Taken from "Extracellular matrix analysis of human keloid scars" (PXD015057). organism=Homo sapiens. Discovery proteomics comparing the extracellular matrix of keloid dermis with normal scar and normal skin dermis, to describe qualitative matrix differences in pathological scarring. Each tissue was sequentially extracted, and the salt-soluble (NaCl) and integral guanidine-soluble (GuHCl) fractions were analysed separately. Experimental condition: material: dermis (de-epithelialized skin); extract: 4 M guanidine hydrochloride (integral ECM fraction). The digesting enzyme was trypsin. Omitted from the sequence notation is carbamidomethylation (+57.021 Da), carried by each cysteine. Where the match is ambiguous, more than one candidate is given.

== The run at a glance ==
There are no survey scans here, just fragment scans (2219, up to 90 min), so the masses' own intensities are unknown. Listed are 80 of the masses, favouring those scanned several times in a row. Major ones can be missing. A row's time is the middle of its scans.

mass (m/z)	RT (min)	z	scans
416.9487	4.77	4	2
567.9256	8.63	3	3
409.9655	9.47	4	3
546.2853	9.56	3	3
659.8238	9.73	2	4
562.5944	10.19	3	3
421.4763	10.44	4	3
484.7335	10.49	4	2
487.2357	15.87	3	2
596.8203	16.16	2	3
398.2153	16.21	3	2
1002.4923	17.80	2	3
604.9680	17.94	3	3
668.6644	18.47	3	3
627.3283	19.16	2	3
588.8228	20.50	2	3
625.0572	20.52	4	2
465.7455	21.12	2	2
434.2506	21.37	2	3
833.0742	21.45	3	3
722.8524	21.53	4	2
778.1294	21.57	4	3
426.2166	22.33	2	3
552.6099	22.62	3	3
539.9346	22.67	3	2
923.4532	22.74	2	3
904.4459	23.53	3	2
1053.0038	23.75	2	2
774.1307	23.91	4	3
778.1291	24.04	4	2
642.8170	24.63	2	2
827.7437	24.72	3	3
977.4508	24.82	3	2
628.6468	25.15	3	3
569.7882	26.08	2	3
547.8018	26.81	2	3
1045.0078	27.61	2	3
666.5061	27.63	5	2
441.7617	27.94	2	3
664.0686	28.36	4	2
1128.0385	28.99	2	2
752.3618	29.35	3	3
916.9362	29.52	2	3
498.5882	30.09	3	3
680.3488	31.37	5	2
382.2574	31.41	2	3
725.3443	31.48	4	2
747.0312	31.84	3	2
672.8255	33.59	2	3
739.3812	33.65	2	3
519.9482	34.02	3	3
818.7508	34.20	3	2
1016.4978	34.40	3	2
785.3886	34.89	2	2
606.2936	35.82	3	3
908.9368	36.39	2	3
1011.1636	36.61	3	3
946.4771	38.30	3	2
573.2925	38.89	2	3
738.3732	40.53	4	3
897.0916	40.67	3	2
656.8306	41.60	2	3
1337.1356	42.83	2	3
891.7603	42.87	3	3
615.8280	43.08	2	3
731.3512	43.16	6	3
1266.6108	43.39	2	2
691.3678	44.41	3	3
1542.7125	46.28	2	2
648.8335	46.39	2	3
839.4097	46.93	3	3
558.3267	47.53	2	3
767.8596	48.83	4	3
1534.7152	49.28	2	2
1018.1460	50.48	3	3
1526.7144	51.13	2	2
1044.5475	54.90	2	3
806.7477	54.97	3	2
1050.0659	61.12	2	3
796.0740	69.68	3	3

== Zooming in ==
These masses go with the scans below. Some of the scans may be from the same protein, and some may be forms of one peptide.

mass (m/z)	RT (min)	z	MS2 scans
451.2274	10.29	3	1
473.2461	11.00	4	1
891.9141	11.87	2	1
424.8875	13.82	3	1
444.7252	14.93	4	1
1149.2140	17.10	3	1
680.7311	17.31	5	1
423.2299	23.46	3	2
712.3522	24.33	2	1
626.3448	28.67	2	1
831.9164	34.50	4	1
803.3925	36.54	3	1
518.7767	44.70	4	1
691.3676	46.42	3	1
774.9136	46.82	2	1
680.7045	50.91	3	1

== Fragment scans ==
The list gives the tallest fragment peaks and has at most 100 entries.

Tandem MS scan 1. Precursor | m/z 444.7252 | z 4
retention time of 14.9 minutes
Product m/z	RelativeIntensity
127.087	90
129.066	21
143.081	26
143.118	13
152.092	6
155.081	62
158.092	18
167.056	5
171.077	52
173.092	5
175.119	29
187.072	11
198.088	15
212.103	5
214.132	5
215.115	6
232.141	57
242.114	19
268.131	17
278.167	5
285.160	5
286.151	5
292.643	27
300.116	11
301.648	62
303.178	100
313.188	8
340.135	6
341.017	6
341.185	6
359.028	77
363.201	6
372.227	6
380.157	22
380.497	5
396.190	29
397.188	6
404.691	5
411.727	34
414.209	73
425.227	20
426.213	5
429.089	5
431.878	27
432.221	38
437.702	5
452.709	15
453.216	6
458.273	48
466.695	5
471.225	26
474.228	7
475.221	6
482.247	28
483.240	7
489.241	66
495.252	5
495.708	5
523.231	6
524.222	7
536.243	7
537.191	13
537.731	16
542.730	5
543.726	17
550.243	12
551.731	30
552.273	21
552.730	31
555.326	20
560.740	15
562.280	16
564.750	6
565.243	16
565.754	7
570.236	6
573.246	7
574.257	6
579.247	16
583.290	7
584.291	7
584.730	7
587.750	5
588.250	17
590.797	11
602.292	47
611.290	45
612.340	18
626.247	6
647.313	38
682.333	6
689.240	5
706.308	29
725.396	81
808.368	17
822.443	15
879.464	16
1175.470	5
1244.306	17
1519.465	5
Assignment: RGPNGEAGSAGPP(+15.99)GPP(+15.99)GLR
Confidence in the match: 0.75
Source protein: Collagen alpha-2(I) chain (COL1A2, P08123), if the peptide is right
Interpreted peaks:
- 158.092: y1-NH3
- 175.119: y1
- 214.132: b2
- 268.131: internal GPP(+15.99)
- 278.167: y5++
- 363.201: y7++
- 404.691: b9-H2O++
- 411.727: y8++
- 425.227: b4
- 458.273: y4
- 482.247: b5
- 555.326: y5
- 574.257: b13-NH3++
- 611.290: b6
- 612.340: y6
- 682.333: b7
- 725.396: y7
- 808.368: b9-H2O
- 822.443: y8
- 879.464: y9

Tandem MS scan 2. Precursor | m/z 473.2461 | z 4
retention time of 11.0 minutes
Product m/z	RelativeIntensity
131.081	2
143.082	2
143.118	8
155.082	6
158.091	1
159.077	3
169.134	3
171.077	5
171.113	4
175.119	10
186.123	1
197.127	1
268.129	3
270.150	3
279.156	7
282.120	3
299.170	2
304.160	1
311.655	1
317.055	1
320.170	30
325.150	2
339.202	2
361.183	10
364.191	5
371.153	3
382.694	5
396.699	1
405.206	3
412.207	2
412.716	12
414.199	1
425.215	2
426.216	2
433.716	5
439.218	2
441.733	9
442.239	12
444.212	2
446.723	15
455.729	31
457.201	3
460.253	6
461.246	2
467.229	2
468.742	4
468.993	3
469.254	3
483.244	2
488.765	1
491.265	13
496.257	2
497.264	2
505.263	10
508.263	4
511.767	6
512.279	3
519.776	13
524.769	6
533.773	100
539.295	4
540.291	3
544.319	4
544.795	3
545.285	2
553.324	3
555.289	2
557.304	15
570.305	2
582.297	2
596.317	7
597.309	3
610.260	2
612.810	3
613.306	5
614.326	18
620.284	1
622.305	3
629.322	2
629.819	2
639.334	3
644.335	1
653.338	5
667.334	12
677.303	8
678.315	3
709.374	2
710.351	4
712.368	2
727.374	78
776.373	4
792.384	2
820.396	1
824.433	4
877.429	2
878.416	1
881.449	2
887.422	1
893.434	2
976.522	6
Assignment: RGPRGDP(+15.99)GTVGPP(+15.99)GPVGER
Confidence in the match: 0.75
Source protein: Collagen alpha-2(V) chain (COL5A2, P05997), if the peptide is right
Interpreted peaks:
- 131.081: internal GT-CO
- 143.082: internal P(+15.99)G-CO
- 155.082: internal GP
- 158.091: y1-NH3
- 159.077: internal GT
- 169.134: internal PV-CO
- 171.077: internal P(+15.99)G
- 175.119: y1
- 197.127: internal PV
- 268.129: internal GPP(+15.99)
- 270.150: y5-H2O++
- 279.156: y5++
- 304.160: y2
- 311.655: b6-NH3++
- 320.170: b6++
- 325.150: internal GPP(+15.99)G
- 361.183: y3
- 364.191: y7++
- 405.206: b8++
- 412.716: y8++
- 426.216: b13+++
- 442.239: y4-H2O
- 446.723: b9-H2O++
- 455.729: b9++
- 460.253: y4
- 468.742: parent-H2O++++
- 468.993: parent-NH3++++
- 496.257: b10-H2O++
- 505.263: b10++
- 524.769: b11-H2O++
- 533.773: b11++
- 539.295: y5-H2O
- 557.304: y5
- 582.297: b12++
- 596.317: y6-H2O
- 614.326: y6
- 622.305: b6-NH3
- 629.819: b13-H2O++
- 639.334: b6
- 667.334: b14++
- 710.351: y7-NH3
- 727.374: y7
- 824.433: y8
- 881.449: y9

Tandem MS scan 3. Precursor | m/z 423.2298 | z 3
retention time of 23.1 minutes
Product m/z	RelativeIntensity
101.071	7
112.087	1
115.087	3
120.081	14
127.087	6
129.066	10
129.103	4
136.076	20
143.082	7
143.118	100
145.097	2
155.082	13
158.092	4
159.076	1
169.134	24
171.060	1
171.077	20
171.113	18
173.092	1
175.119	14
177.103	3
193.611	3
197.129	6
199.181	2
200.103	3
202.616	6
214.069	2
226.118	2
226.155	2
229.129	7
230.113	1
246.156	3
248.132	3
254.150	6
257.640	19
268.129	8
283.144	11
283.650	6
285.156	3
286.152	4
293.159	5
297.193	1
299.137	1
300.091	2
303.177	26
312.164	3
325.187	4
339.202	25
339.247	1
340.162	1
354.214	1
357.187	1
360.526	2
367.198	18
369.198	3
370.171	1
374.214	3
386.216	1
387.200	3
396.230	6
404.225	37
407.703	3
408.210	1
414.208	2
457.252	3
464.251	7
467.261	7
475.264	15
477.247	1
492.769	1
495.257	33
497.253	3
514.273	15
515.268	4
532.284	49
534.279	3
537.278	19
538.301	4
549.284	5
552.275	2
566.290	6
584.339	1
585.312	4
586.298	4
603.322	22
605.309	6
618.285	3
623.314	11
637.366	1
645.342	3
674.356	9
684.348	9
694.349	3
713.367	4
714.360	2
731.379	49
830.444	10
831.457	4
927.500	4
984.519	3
Assignment: GIP(+15.99)GPVGAAGATGAR
Confidence in the match: 0.90
Source protein: Collagen alpha-2(I) chain (COL1A2, P08123)
Interpreted peaks:
- 101.071: internal GA-CO
- 112.087: immonium R-NH3
- 115.087: internal AA-CO
- 127.087: internal GP-CO
- 129.066: internal GA
- 143.082: internal AA
- 143.118: a2
- 145.097: internal AT-CO
- 155.082: internal GP
- 158.092: y1-NH3
- 159.076: internal TG
- 169.134: internal PV-CO
- 171.077: internal P(+15.99)G
- 171.113: b2
- 173.092: internal AT
- 175.119: y1
- 193.611: y4-H2O++
- 197.129: internal PV
- 200.103: internal GAA
- 202.616: y4++
- 229.129: y2-NH3
- 230.113: internal GAT
- 246.156: y2
- 254.150: internal GPV
- 257.640: y6-H2O++
- 268.129: internal P(+15.99)GP
- 286.152: y3-NH3
- 293.159: y7-H2O++
- 303.177: y3
- 325.187: internal PVGA
- 357.187: y9-H2O++
- 367.198: internal P(+15.99)GPV
- 386.216: y4-H2O
- 387.200: y4-NH3
- 404.225: y4
- 457.252: y5-H2O
- 464.251: y11++
- 475.264: y5
- 492.769: y12++
- 495.257: internal P(+15.99)GPVGA
- 514.273: y6-H2O
- 532.284: y6
- 549.284: y13++
- 585.312: y7-H2O
- 586.298: y7-NH3
- 603.322: y7
- 674.356: y8
- 713.367: y9-H2O
- 714.360: y9-NH3
- 731.379: y9
- 830.444: y10
- 927.500: y11
- 984.519: y12

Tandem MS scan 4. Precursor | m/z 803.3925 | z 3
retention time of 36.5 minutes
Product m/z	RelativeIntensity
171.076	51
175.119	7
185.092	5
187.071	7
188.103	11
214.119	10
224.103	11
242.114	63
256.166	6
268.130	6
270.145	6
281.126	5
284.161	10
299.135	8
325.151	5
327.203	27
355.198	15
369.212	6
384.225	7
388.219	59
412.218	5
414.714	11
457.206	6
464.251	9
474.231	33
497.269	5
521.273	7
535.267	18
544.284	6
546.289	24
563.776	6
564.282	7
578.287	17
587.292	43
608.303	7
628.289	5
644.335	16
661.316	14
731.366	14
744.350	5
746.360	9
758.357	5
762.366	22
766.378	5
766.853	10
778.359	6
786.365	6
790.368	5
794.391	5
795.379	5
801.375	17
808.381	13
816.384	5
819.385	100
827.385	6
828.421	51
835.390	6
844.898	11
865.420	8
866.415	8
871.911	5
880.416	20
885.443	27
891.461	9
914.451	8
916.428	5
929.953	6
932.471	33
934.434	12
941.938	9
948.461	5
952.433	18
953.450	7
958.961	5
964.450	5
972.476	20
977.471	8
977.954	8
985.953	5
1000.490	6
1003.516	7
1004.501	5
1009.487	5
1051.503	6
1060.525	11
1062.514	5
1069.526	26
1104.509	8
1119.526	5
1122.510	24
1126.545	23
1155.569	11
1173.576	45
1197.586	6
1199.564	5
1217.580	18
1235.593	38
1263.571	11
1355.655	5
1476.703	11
Assignment: GETGPP(+15.99)GPVGSP(+15.99)GLP(+15.99)GAIGTDGTP(+15.99)GAK
Confidence in the match: 0.65
Source protein: Collagen alpha-2(V) chain (COL5A2, P05997), if the peptide is right
Interpreted peaks:
- 171.076: internal P(+15.99)G
- 187.071: b2
- 242.114: internal P(+15.99)GA
- 268.130: internal GPP(+15.99)
- 284.161: internal P(+15.99)GL
- 325.151: internal GPP(+15.99)G
- 355.198: internal LP(+15.99)GA
- 388.219: y4
- 412.218: internal P(+15.99)GAIG
- 464.251: internal PP(+15.99)GPV
- 521.273: internal PP(+15.99)GPVG
- 546.289: y6
- 578.287: y13-H2O++
- 587.292: y13++
- 661.316: y7
- 744.350: y8-H2O
- 762.366: y8
- 790.368: b9-H2O
- 801.375: y9-H2O
- 808.381: b9
- 819.385: y9
- 914.451: y10-H2O
- 932.471: y10
- 934.434: b11-H2O
- 952.433: b11
- 1003.516: y11
- 1060.525: y12
- 1104.509: b13-H2O
- 1122.510: b13
- 1155.569: y13-H2O
- 1173.576: y13
- 1217.580: b14-H2O
- 1235.593: b14
- 1476.703: b17

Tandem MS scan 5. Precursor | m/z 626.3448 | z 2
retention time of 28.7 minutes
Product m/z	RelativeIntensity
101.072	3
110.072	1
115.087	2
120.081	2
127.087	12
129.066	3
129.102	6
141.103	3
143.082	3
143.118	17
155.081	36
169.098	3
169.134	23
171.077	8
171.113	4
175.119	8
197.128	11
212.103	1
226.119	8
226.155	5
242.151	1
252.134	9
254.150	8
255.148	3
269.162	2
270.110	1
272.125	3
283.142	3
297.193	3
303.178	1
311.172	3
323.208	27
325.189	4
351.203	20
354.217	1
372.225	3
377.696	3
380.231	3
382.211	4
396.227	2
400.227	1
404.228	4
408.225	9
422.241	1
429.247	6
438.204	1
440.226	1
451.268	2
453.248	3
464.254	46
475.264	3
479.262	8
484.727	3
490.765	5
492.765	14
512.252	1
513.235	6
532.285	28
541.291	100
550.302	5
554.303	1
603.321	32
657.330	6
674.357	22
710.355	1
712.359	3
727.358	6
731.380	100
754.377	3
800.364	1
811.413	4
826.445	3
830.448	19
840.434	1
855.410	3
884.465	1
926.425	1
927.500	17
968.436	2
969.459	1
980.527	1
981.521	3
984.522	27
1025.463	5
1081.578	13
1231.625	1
Relative to scan 3, this peptide measures about 15.99 Da lighter. Recurring here: scan 3's y7, y8, y9, y10, y11, y11++, y12 and y12++. Shifted by that mass, divided by the ion's charge: scan 3's y13++ to 541.291.
Assignment: GIPGPVGAAGATGAR
Confidence in the match: 0.99
Source protein: Collagen alpha-2(I) chain (COL1A2, P08123)
Interpreted peaks:
- 101.072: internal GA-CO
- 115.087: internal AA-CO
- 127.087: internal PG-CO
- 129.066: internal GA
- 143.082: internal AA
- 143.118: a2
- 155.081: internal PG
- 169.134: internal PV-CO
- 171.113: b2
- 175.119: y1
- 197.128: internal PV
- 252.134: internal PGP
- 254.150: internal GPV
- 297.193: a4
- 303.178: y3
- 311.172: internal GPVG
- 325.189: b4
- 351.203: internal PGPV
- 396.227: internal PVGAA
- 404.228: y4
- 408.225: internal PGPVG
- 422.241: b5
- 453.248: internal PVGAAG
- 464.254: y11++
- 475.264: y5
- 479.262: internal PGPVGA
- 492.765: y12++
- 532.285: y6
- 541.291: y13++
- 603.321: y7
- 657.330: y8-NH3
- 674.357: y8
- 731.380: y9
- 830.448: y10
- 927.500: y11
- 984.522: y12
- 1081.578: y13

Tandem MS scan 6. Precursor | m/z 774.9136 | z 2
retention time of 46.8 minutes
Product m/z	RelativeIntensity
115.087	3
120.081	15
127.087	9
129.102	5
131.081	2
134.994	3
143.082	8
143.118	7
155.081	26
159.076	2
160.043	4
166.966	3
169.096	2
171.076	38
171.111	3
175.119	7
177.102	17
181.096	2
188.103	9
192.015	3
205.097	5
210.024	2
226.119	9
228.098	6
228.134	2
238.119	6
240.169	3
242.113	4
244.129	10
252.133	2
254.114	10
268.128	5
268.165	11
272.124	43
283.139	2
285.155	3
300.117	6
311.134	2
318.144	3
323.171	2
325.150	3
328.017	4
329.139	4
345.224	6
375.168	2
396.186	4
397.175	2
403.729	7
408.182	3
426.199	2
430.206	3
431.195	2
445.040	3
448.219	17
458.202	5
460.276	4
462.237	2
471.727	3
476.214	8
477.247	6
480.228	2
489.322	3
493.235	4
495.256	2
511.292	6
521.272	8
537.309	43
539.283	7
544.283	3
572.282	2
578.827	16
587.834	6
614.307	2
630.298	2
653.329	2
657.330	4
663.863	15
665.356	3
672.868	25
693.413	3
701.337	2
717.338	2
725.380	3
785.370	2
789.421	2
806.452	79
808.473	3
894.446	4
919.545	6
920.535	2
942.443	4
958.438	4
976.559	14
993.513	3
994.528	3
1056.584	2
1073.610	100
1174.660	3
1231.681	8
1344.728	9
Assignment: no reliable match

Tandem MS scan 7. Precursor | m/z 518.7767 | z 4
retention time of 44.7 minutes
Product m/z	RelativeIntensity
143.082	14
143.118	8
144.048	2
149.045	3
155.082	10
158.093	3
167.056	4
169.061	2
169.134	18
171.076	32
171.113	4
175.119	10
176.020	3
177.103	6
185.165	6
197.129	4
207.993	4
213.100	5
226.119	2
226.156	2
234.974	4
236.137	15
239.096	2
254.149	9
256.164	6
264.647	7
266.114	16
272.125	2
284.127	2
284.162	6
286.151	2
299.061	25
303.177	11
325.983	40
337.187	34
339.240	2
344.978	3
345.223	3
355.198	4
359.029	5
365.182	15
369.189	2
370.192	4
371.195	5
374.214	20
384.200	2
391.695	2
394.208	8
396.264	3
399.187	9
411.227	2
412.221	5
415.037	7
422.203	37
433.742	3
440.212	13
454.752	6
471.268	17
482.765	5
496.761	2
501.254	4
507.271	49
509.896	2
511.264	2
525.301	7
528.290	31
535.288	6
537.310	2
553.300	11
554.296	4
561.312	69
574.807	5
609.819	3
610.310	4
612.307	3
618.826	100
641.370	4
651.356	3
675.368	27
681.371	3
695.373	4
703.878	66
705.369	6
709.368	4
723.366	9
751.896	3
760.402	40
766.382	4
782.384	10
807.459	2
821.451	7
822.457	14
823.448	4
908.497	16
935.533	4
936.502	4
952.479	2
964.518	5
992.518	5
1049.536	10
Assignment: EGPVGLP(+15.99)GIDGRP(+15.99)GPIGPAGAR
Confidence in the match: 0.70
Source protein: Collagen alpha-2(I) chain (COL1A2, P08123), if the peptide is right
Interpreted peaks:
- 143.082: internal P(+15.99)G-CO
- 143.118: internal GL-CO
- 155.082: internal GP
- 158.093: y1-NH3
- 169.061: b2-H2O
- 169.134: internal PV-CO
- 171.076: internal P(+15.99)G
- 171.113: internal GL
- 175.119: y1
- 197.129: internal PV
- 226.119: internal GPA
- 236.137: y5++
- 254.149: internal GPV
- 264.647: y6++
- 266.114: b3-H2O
- 284.127: b3
- 284.162: internal GLP(+15.99)
- 286.151: y3-NH3
- 303.177: y3
- 365.182: b4-H2O
- 374.214: y4
- 384.200: internal GRP(+15.99)G
- 399.187: internal P(+15.99)GID
- 412.221: a5
- 422.203: b5-H2O
- 440.212: b5
- 454.752: y10++
- 471.268: y5
- 507.271: y16+++
- 511.264: y6-NH3
- 525.301: a6
- 528.290: y6
- 535.288: b6-H2O
- 553.300: b6
- 561.312: y12++
- 609.819: y13-H2O++
- 610.310: y13-NH3++
- 612.307: internal P(+15.99)GIDGR
- 618.826: y13++
- 641.370: y7
- 675.368: y14++
- 695.373: a8
- 703.878: y15++
- 723.366: b8
- 751.896: y16-NH3++
- 760.402: y16++
- 908.497: y10

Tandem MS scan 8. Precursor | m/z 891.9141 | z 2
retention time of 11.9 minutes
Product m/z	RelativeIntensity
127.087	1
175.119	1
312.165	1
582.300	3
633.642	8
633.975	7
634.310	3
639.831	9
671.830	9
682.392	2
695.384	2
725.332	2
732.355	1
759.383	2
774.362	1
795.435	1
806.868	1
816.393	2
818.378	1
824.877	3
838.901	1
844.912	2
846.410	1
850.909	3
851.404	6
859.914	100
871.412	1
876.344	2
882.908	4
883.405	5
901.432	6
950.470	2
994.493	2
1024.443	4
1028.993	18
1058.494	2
Assignment: GPNGDAGRP(+15.99)GEP(+15.99)GLM(+15.99)GPR
Confidence in the match: 0.30
Lower-ranked matches: GPNGDAGRP(+15.99)GEP(+15.99)GLMGP(+15.99)R, 0.05
Source protein: Collagen alpha-2(I) chain (COL1A2, P08123), if the peptide is right
Interpreted peaks for the leading candidate:
- 127.087: a2
- 175.119: y1
- 312.165: y3-NH3
- 639.831: y13-CH4SO++
- 671.830: y13++
- 695.384: y7-CH4SO
- 725.332: b8
- 759.383: y7
- 859.914: parent-CH4SO++
- 882.908: parent-H2O++
- 883.405: parent-NH3++
- 994.493: y10-CH4SO
- 1024.443: b11
- 1058.494: y10

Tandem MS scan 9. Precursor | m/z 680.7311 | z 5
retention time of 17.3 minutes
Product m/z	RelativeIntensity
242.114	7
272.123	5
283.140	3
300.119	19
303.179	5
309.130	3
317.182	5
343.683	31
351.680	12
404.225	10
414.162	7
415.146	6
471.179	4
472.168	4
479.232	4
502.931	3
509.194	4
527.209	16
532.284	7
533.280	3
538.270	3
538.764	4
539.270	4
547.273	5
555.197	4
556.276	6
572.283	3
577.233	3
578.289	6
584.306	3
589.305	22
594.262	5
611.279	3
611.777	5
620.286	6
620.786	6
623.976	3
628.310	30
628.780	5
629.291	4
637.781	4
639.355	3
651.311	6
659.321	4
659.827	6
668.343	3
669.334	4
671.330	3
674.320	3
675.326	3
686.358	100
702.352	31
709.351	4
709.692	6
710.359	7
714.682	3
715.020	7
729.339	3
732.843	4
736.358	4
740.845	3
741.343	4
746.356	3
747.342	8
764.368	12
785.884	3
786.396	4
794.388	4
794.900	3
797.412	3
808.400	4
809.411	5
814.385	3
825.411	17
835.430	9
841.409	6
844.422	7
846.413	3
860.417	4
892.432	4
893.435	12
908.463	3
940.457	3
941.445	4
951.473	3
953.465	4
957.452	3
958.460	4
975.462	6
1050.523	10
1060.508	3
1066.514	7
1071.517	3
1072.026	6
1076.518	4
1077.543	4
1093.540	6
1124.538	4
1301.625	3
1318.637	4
Assignment: GHNGLDGLKGQP(+15.99)GAP(+15.99)GVKGEP(+15.99)GAP(+15.99)GENGTPGQTGAR
Confidence in the match: 0.30
Source protein: Collagen alpha-2(I) chain (COL1A2, P08123), if the peptide is right
Interpreted peaks:
- 242.114: internal QP(+15.99)
- 283.140: internal PGQ
- 300.119: internal GEP(+15.99)
- 303.179: y3
- 309.130: b3
- 343.683: y7++
- 404.225: y4
- 414.162: internal P(+15.99)GEN
- 471.179: internal P(+15.99)GENG
- 479.232: b5
- 532.284: y5
- 539.270: b11++
- 572.283: y6-NH3
- 577.233: b6-NH3
- 584.306: internal P(+15.99)GVKGE
- 589.305: y6
- 594.262: b6
- 620.286: y13-H2O++
- 620.786: y13-NH3++
- 629.291: y13++
- 651.311: b14-NH3++
- 659.827: b14++
- 668.343: y7-H2O
- 669.334: y7-NH3
- 686.358: y7
- 715.020: b23+++
- 736.358: b16-NH3++
- 740.845: y16-H2O++
- 741.343: y16-NH3++
- 746.356: b8-H2O
- 747.342: b8-NH3
- 764.368: b8
- 785.884: b17-NH3++
- 794.388: b17++
- 844.422: y9
- 940.457: y10-H2O
- 941.445: y10-NH3
- 951.473: b20++
- 958.460: y10
- 1060.508: b11-NH3
- 1072.026: b23++
- 1077.543: b11
- 1301.625: b14-NH3
- 1318.637: b14

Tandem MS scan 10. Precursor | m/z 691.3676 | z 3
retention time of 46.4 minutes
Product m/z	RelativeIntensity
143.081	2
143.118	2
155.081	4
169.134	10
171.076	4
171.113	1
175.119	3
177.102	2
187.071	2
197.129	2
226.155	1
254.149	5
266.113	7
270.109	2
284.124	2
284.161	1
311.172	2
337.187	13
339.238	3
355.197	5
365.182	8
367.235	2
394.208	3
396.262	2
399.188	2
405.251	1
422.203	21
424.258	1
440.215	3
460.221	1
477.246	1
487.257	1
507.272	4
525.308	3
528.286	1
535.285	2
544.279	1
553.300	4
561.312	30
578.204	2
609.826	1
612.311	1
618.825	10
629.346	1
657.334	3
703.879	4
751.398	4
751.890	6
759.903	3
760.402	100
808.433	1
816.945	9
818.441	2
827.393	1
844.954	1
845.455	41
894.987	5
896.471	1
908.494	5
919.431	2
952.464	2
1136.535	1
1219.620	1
Assignment: EGPVGLP(+15.99)GIDGRP(+15.99)GPIGPAGAR
Confidence in the match: 0.55
Lower-ranked matches: EGPVGLP(+15.99)GIDGRPGPIGP(+15.99)AGAR, 0.15
Source protein: Collagen alpha-2(I) chain (COL1A2, P08123), if the peptide is right
Interpreted peaks for the leading candidate:
- 143.081: internal P(+15.99)G-CO
- 143.118: internal GL-CO
- 155.081: internal GP
- 169.134: internal PV-CO
- 171.076: internal P(+15.99)G
- 171.113: internal GL
- 175.119: y1
- 187.071: b2
- 197.129: internal PV
- 254.149: internal GPV
- 266.113: b3-H2O
- 284.124: b3
- 284.161: internal GLP(+15.99)
- 311.172: internal GPVG
- 365.182: b4-H2O
- 367.235: internal PVGL
- 399.188: internal P(+15.99)GID
- 422.203: b5-H2O
- 440.215: b5
- 528.286: y6
- 535.285: b6-H2O
- 553.300: b6
- 561.312: y12++
- 609.826: y13-H2O++
- 612.311: internal P(+15.99)GIDGR
- 618.825: y13++
- 629.346: y20+++
- 703.879: y15++
- 751.398: y16-H2O++
- 751.890: y16-NH3++
- 760.402: y16++
- 808.433: y17-NH3++
- 816.945: y17++
- 818.441: b9-H2O
- 845.455: y18++
- 894.987: y19++
- 908.494: y10
- 1219.620: y13-NH3

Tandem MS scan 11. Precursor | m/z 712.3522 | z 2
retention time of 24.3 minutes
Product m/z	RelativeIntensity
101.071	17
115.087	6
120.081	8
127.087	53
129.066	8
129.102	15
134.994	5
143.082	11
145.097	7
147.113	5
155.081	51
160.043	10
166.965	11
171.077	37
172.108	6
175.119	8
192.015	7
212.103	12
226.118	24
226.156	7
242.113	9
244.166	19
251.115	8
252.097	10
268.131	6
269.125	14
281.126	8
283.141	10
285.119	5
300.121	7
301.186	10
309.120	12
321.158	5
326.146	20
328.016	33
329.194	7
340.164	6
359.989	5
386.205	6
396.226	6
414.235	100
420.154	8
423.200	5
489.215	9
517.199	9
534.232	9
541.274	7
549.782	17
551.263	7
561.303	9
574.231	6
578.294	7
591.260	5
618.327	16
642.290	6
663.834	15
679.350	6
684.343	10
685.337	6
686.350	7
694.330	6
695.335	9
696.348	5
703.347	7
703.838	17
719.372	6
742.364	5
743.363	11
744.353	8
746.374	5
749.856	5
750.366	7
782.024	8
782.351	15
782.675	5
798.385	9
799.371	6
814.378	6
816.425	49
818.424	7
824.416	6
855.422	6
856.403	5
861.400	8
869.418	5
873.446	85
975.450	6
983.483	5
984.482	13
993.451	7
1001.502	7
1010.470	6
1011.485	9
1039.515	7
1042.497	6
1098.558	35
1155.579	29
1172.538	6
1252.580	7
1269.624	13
Assignment: GPNGPQGPTGFP(+15.99)GPK
Confidence in the match: 0.90
Source protein: Collagen alpha-1(V) chain (COL5A1, P20908)
Interpreted peaks:
- 101.071: immonium Q
- 120.081: immonium F
- 127.087: a2
- 129.102: y1-H2O
- 143.082: internal P(+15.99)G-CO
- 147.113: y1
- 155.081: b2
- 171.077: internal P(+15.99)G
- 212.103: internal PN
- 226.118: internal PQ
- 226.156: y2-H2O
- 244.166: y2
- 251.115: b3-H2O
- 252.097: b3-NH3
- 268.131: internal P(+15.99)GP
- 269.125: b3
- 283.141: internal GPQ
- 301.186: y3
- 309.120: b4-NH3
- 326.146: b4
- 340.164: internal GPQG
- 396.226: y4-H2O
- 414.235: y4
- 423.200: b5
- 534.232: b6-NH3
- 541.274: y11-NH3++
- 549.782: y11++
- 561.303: y5
- 578.294: y12++
- 618.327: y6
- 703.347: parent-H2O++
- 703.838: parent-NH3++
- 719.372: y7
- 816.425: y8
- 873.446: y9
- 984.482: y10-NH3
- 993.451: b11-NH3
- 1001.502: y10
- 1010.470: b11
- 1098.558: y11
- 1155.579: y12
- 1269.624: y13

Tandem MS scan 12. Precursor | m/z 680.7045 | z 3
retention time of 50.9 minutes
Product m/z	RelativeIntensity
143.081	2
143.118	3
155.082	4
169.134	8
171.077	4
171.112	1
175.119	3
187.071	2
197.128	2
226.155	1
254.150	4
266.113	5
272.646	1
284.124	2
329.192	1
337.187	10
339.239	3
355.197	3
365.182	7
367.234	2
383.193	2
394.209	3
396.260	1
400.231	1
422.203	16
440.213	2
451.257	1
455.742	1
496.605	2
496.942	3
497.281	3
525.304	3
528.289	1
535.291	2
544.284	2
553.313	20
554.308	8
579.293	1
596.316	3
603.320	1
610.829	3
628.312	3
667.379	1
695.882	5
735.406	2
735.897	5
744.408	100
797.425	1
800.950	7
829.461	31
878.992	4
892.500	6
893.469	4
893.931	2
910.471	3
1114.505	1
Assignment: EGPVGLPGIDGRPGPIGPAGAR
Confidence in the match: 0.99
Source protein: Collagen alpha-2(I) chain (COL1A2, P08123)
Interpreted peaks:
- 143.118: internal GL-CO
- 155.082: internal GP
- 169.134: internal PV-CO
- 171.112: internal GL
- 175.119: y1
- 187.071: b2
- 197.128: internal PV
- 254.150: internal GPV
- 266.113: b3-H2O
- 284.124: b3
- 355.197: a4
- 365.182: b4-H2O
- 367.234: internal PVGL
- 383.193: b4
- 422.203: b5-H2O
- 440.213: b5
- 528.289: y6
- 535.291: b6-H2O
- 553.313: y12++
- 596.316: internal PGIDGR
- 610.829: y13++
- 695.882: y15++
- 735.406: y16-H2O++
- 735.897: y16-NH3++
- 744.408: y16++
- 800.950: y17++
- 829.461: y18++
- 878.992: y19++
- 892.500: y10

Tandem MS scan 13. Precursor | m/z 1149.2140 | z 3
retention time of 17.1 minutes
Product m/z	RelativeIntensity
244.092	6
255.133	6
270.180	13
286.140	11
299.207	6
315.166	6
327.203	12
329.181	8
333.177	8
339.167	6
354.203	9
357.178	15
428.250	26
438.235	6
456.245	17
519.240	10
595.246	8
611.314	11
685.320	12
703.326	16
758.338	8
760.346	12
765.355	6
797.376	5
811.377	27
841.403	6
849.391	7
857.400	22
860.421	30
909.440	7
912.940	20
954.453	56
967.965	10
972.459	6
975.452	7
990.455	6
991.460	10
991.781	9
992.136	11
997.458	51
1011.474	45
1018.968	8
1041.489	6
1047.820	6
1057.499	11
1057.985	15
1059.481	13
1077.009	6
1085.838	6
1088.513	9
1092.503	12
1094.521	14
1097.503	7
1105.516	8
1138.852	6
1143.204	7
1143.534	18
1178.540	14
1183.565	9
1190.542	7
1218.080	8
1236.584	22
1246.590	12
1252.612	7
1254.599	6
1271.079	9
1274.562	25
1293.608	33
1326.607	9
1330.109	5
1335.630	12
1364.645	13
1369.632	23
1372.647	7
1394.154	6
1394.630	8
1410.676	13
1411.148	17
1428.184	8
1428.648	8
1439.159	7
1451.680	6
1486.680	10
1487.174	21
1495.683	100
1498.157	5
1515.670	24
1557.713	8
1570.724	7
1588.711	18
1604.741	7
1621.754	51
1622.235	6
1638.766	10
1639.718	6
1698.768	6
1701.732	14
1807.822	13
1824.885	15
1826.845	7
Assignment: GLVGEP(+15.99)GPAGSKGESGNKGEP(+15.99)GSAGPQGPPGPSGEEGK
Confidence in the match: 0.75
Source protein: Collagen alpha-2(I) chain (COL1A2, P08123), if the peptide is right
Interpreted peaks:
- 270.180: b3
- 286.140: internal VGE
- 299.207: a4
- 315.166: y3-H2O
- 327.203: b4
- 333.177: y3
- 339.167: internal P(+15.99)GPA
- 428.250: a5
- 438.235: b5-H2O
- 456.245: b5
- 519.240: y5
- 685.320: y7-H2O
- 703.326: y7
- 760.346: y8
- 811.377: y18++
- 857.400: y9
- 912.940: b20++
- 954.453: y10
- 1011.474: y11
- 1041.489: b23++
- 1059.481: y35+++
- 1077.009: b24++
- 1088.513: y24-H2O++
- 1092.503: y36+++
- 1097.503: y24++
- 1105.516: b25++
- 1143.204: parent-H2O+++
- 1143.534: parent-NH3+++
- 1190.542: y26++
- 1218.080: b27++
- 1236.584: y13
- 1246.590: b28++
- 1252.612: b14
- 1254.599: y27++
- 1293.608: y14
- 1326.607: y29++
- 1364.645: y15
- 1439.159: y32++
- 1451.680: y16
- 1486.680: y33-H2O++
- 1487.174: y33-NH3++
- 1495.683: y33++
- 1588.711: y35++
- 1621.754: y18
- 1807.822: y20
- 1824.885: b20

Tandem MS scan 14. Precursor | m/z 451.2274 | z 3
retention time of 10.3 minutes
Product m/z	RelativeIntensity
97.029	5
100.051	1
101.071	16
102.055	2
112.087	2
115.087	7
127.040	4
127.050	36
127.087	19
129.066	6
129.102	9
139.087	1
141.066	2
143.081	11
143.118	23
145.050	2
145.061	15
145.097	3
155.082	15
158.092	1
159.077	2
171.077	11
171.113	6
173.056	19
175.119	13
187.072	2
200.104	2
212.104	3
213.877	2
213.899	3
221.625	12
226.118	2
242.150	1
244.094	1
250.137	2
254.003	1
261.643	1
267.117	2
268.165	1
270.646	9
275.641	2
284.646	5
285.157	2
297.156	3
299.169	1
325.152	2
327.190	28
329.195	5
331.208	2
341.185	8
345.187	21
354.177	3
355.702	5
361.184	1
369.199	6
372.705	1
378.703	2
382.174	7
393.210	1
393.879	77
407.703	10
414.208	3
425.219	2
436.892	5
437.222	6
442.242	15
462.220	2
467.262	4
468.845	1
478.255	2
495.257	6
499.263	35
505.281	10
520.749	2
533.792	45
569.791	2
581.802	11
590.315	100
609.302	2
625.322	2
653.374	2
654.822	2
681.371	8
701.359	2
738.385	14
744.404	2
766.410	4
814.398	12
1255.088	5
Assignment: GDP(+15.99)GSRGPIGPP(+15.99)GR
Confidence in the match: 0.70
Source protein: Collagen alpha-2(V) chain (COL5A2, P05997), if the peptide is right
Interpreted peaks:
- 112.087: immonium R-NH3
- 145.061: a2
- 158.092: y1-NH3
- 173.056: b2
- 175.119: y1
- 221.625: y4++
- 250.137: y5++
- 268.165: internal GPI
- 325.152: internal GPP(+15.99)G
- 345.187: y3
- 393.879: y12+++
- 414.208: internal P(+15.99)GSR
- 425.219: y4-NH3
- 442.242: y4
- 499.263: y5
- 505.281: y10++
- 533.792: y11++
- 581.802: y12-NH3++
- 590.315: y12++

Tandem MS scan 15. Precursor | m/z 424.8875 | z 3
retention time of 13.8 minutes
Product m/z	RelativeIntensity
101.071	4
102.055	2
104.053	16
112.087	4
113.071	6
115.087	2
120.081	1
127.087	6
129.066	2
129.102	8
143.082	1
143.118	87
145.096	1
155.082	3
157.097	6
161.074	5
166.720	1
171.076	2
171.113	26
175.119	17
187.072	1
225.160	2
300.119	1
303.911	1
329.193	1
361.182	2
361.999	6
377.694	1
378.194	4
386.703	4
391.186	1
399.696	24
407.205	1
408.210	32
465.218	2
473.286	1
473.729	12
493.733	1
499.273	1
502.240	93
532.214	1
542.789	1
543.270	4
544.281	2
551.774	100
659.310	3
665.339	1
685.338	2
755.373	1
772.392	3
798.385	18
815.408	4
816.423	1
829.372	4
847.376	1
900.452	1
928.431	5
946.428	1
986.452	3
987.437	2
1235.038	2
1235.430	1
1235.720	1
Assignment: GIVGMP(+15.99)GQRGER
Confidence in the match: 0.75
Source protein: Collagen alpha-2(V) chain (COL5A2, P05997), if the peptide is right
Interpreted peaks:
- 101.071: immonium Q
- 102.055: immonium E
- 104.053: immonium M
- 112.087: immonium R-NH3
- 129.102: internal VG-CO
- 143.082: internal P(+15.99)G-CO
- 143.118: a2
- 157.097: internal VG
- 171.076: internal P(+15.99)G
- 171.113: b2
- 175.119: y1
- 187.072: internal GE
- 361.182: y3
- 399.696: y7-NH3++
- 408.210: y7++
- 465.218: y8-NH3++
- 473.729: y8++
- 499.273: y4-H2O
- 502.240: y9++
- 551.774: y10++
- 685.338: y6-NH3
- 798.385: y7-NH3
- 815.408: y7
- 986.452: y9-NH3

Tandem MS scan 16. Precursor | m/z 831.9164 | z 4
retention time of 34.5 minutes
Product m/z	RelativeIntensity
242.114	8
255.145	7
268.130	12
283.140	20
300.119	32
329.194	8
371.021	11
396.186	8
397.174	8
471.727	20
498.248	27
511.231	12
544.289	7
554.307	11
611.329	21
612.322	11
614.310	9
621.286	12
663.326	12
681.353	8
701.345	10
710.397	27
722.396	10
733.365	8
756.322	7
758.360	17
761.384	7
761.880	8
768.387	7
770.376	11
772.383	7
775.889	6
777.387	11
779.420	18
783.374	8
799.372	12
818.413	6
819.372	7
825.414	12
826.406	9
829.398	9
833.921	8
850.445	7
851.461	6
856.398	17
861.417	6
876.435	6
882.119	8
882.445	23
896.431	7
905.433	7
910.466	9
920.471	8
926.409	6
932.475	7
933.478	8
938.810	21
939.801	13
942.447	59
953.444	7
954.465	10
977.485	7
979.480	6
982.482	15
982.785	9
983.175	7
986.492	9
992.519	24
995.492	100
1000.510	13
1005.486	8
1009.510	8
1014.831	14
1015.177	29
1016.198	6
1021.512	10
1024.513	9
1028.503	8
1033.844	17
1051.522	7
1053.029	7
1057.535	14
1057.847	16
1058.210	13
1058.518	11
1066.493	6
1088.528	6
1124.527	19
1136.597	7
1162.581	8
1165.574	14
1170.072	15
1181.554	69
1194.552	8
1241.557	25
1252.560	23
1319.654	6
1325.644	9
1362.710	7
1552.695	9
Assignment: GPAGPMGLTGRP(+15.99)GPVGP(+15.99)P(+15.99)GSGGLKGEP(+15.99)GDVGPQGPR
Confidence in the match: 0.35
Source protein: Collagen alpha-1(V) chain (COL5A1, P20908), if the peptide is right
Interpreted peaks:
- 255.145: y2-NH3
- 268.130: internal P(+15.99)GP
- 283.140: b4
- 300.119: internal GEP(+15.99)
- 329.194: y3
- 498.248: y10++
- 511.231: b6
- 554.307: y5
- 611.329: y6
- 663.326: b8-H2O
- 681.353: b15++
- 701.345: b16-NH3++
- 710.397: y7
- 777.387: b26+++
- 825.414: y8
- 882.119: y28+++
- 882.445: y9
- 905.433: b30+++
- 938.810: y30+++
- 977.485: b11-H2O
- 982.482: y21++
- 995.492: b11
- 1014.831: y32+++
- 1033.844: y33+++
- 1057.535: y34+++
- 1124.527: y11
- 1165.574: b13
- 1181.554: y12

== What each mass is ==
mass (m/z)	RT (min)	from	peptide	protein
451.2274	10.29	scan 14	GDP(+15.99)GSRGPIGPP(+15.99)GR (uncertain)	COL5A2, if the peptide is right
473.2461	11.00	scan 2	RGPRGDP(+15.99)GTVGPP(+15.99)GPVGER (uncertain)	COL5A2, if the peptide is right
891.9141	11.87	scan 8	GPNGDAGRP(+15.99)GEP(+15.99)GLM(+15.99)GPR (only a guess)	COL1A2, if the peptide is right
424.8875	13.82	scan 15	GIVGMP(+15.99)GQRGER (uncertain)	COL5A2, if the peptide is right
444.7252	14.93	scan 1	RGPNGEAGSAGPP(+15.99)GPP(+15.99)GLR (uncertain)	COL1A2, if the peptide is right
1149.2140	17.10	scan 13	GLVGEP(+15.99)GPAGSKGESGNKGEP(+15.99)GSAGPQGPPGPSGEEGK (uncertain)	COL1A2, if the peptide is right
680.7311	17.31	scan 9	GHNGLDGLKGQP(+15.99)GAP(+15.99)GVKGEP(+15.99)GAP(+15.99)GENGTPGQTGAR (only a guess)	COL1A2, if the peptide is right
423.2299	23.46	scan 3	GIP(+15.99)GPVGAAGATGAR	COL1A2
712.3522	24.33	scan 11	GPNGPQGPTGFP(+15.99)GPK	COL5A1
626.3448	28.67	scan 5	GIPGPVGAAGATGAR	COL1A2
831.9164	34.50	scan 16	GPAGPMGLTGRP(+15.99)GPVGP(+15.99)P(+15.99)GSGGLKGEP(+15.99)GDVGPQGPR (only a guess)	COL5A1, if the peptide is right
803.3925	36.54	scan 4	GETGPP(+15.99)GPVGSP(+15.99)GLP(+15.99)GAIGTDGTP(+15.99)GAK (uncertain)	COL5A2, if the peptide is right
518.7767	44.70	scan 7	EGPVGLP(+15.99)GIDGRP(+15.99)GPIGPAGAR (uncertain)	COL1A2, if the peptide is right
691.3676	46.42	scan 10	EGPVGLP(+15.99)GIDGRP(+15.99)GPIGPAGAR (uncertain)	COL1A2, if the peptide is right
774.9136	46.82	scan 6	not assigned	-
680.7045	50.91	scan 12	EGPVGLPGIDGRPGPIGPAGAR	COL1A2

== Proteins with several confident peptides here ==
- Scans 3, 5 and 12: 2 peptides of Collagen alpha-2(I) chain (COL1A2, P08123). These scans cover residues 328-342 and 465-486 of its 1366 residues. Scans 1, 7, 8, 9, 10 and 13 may belong here too.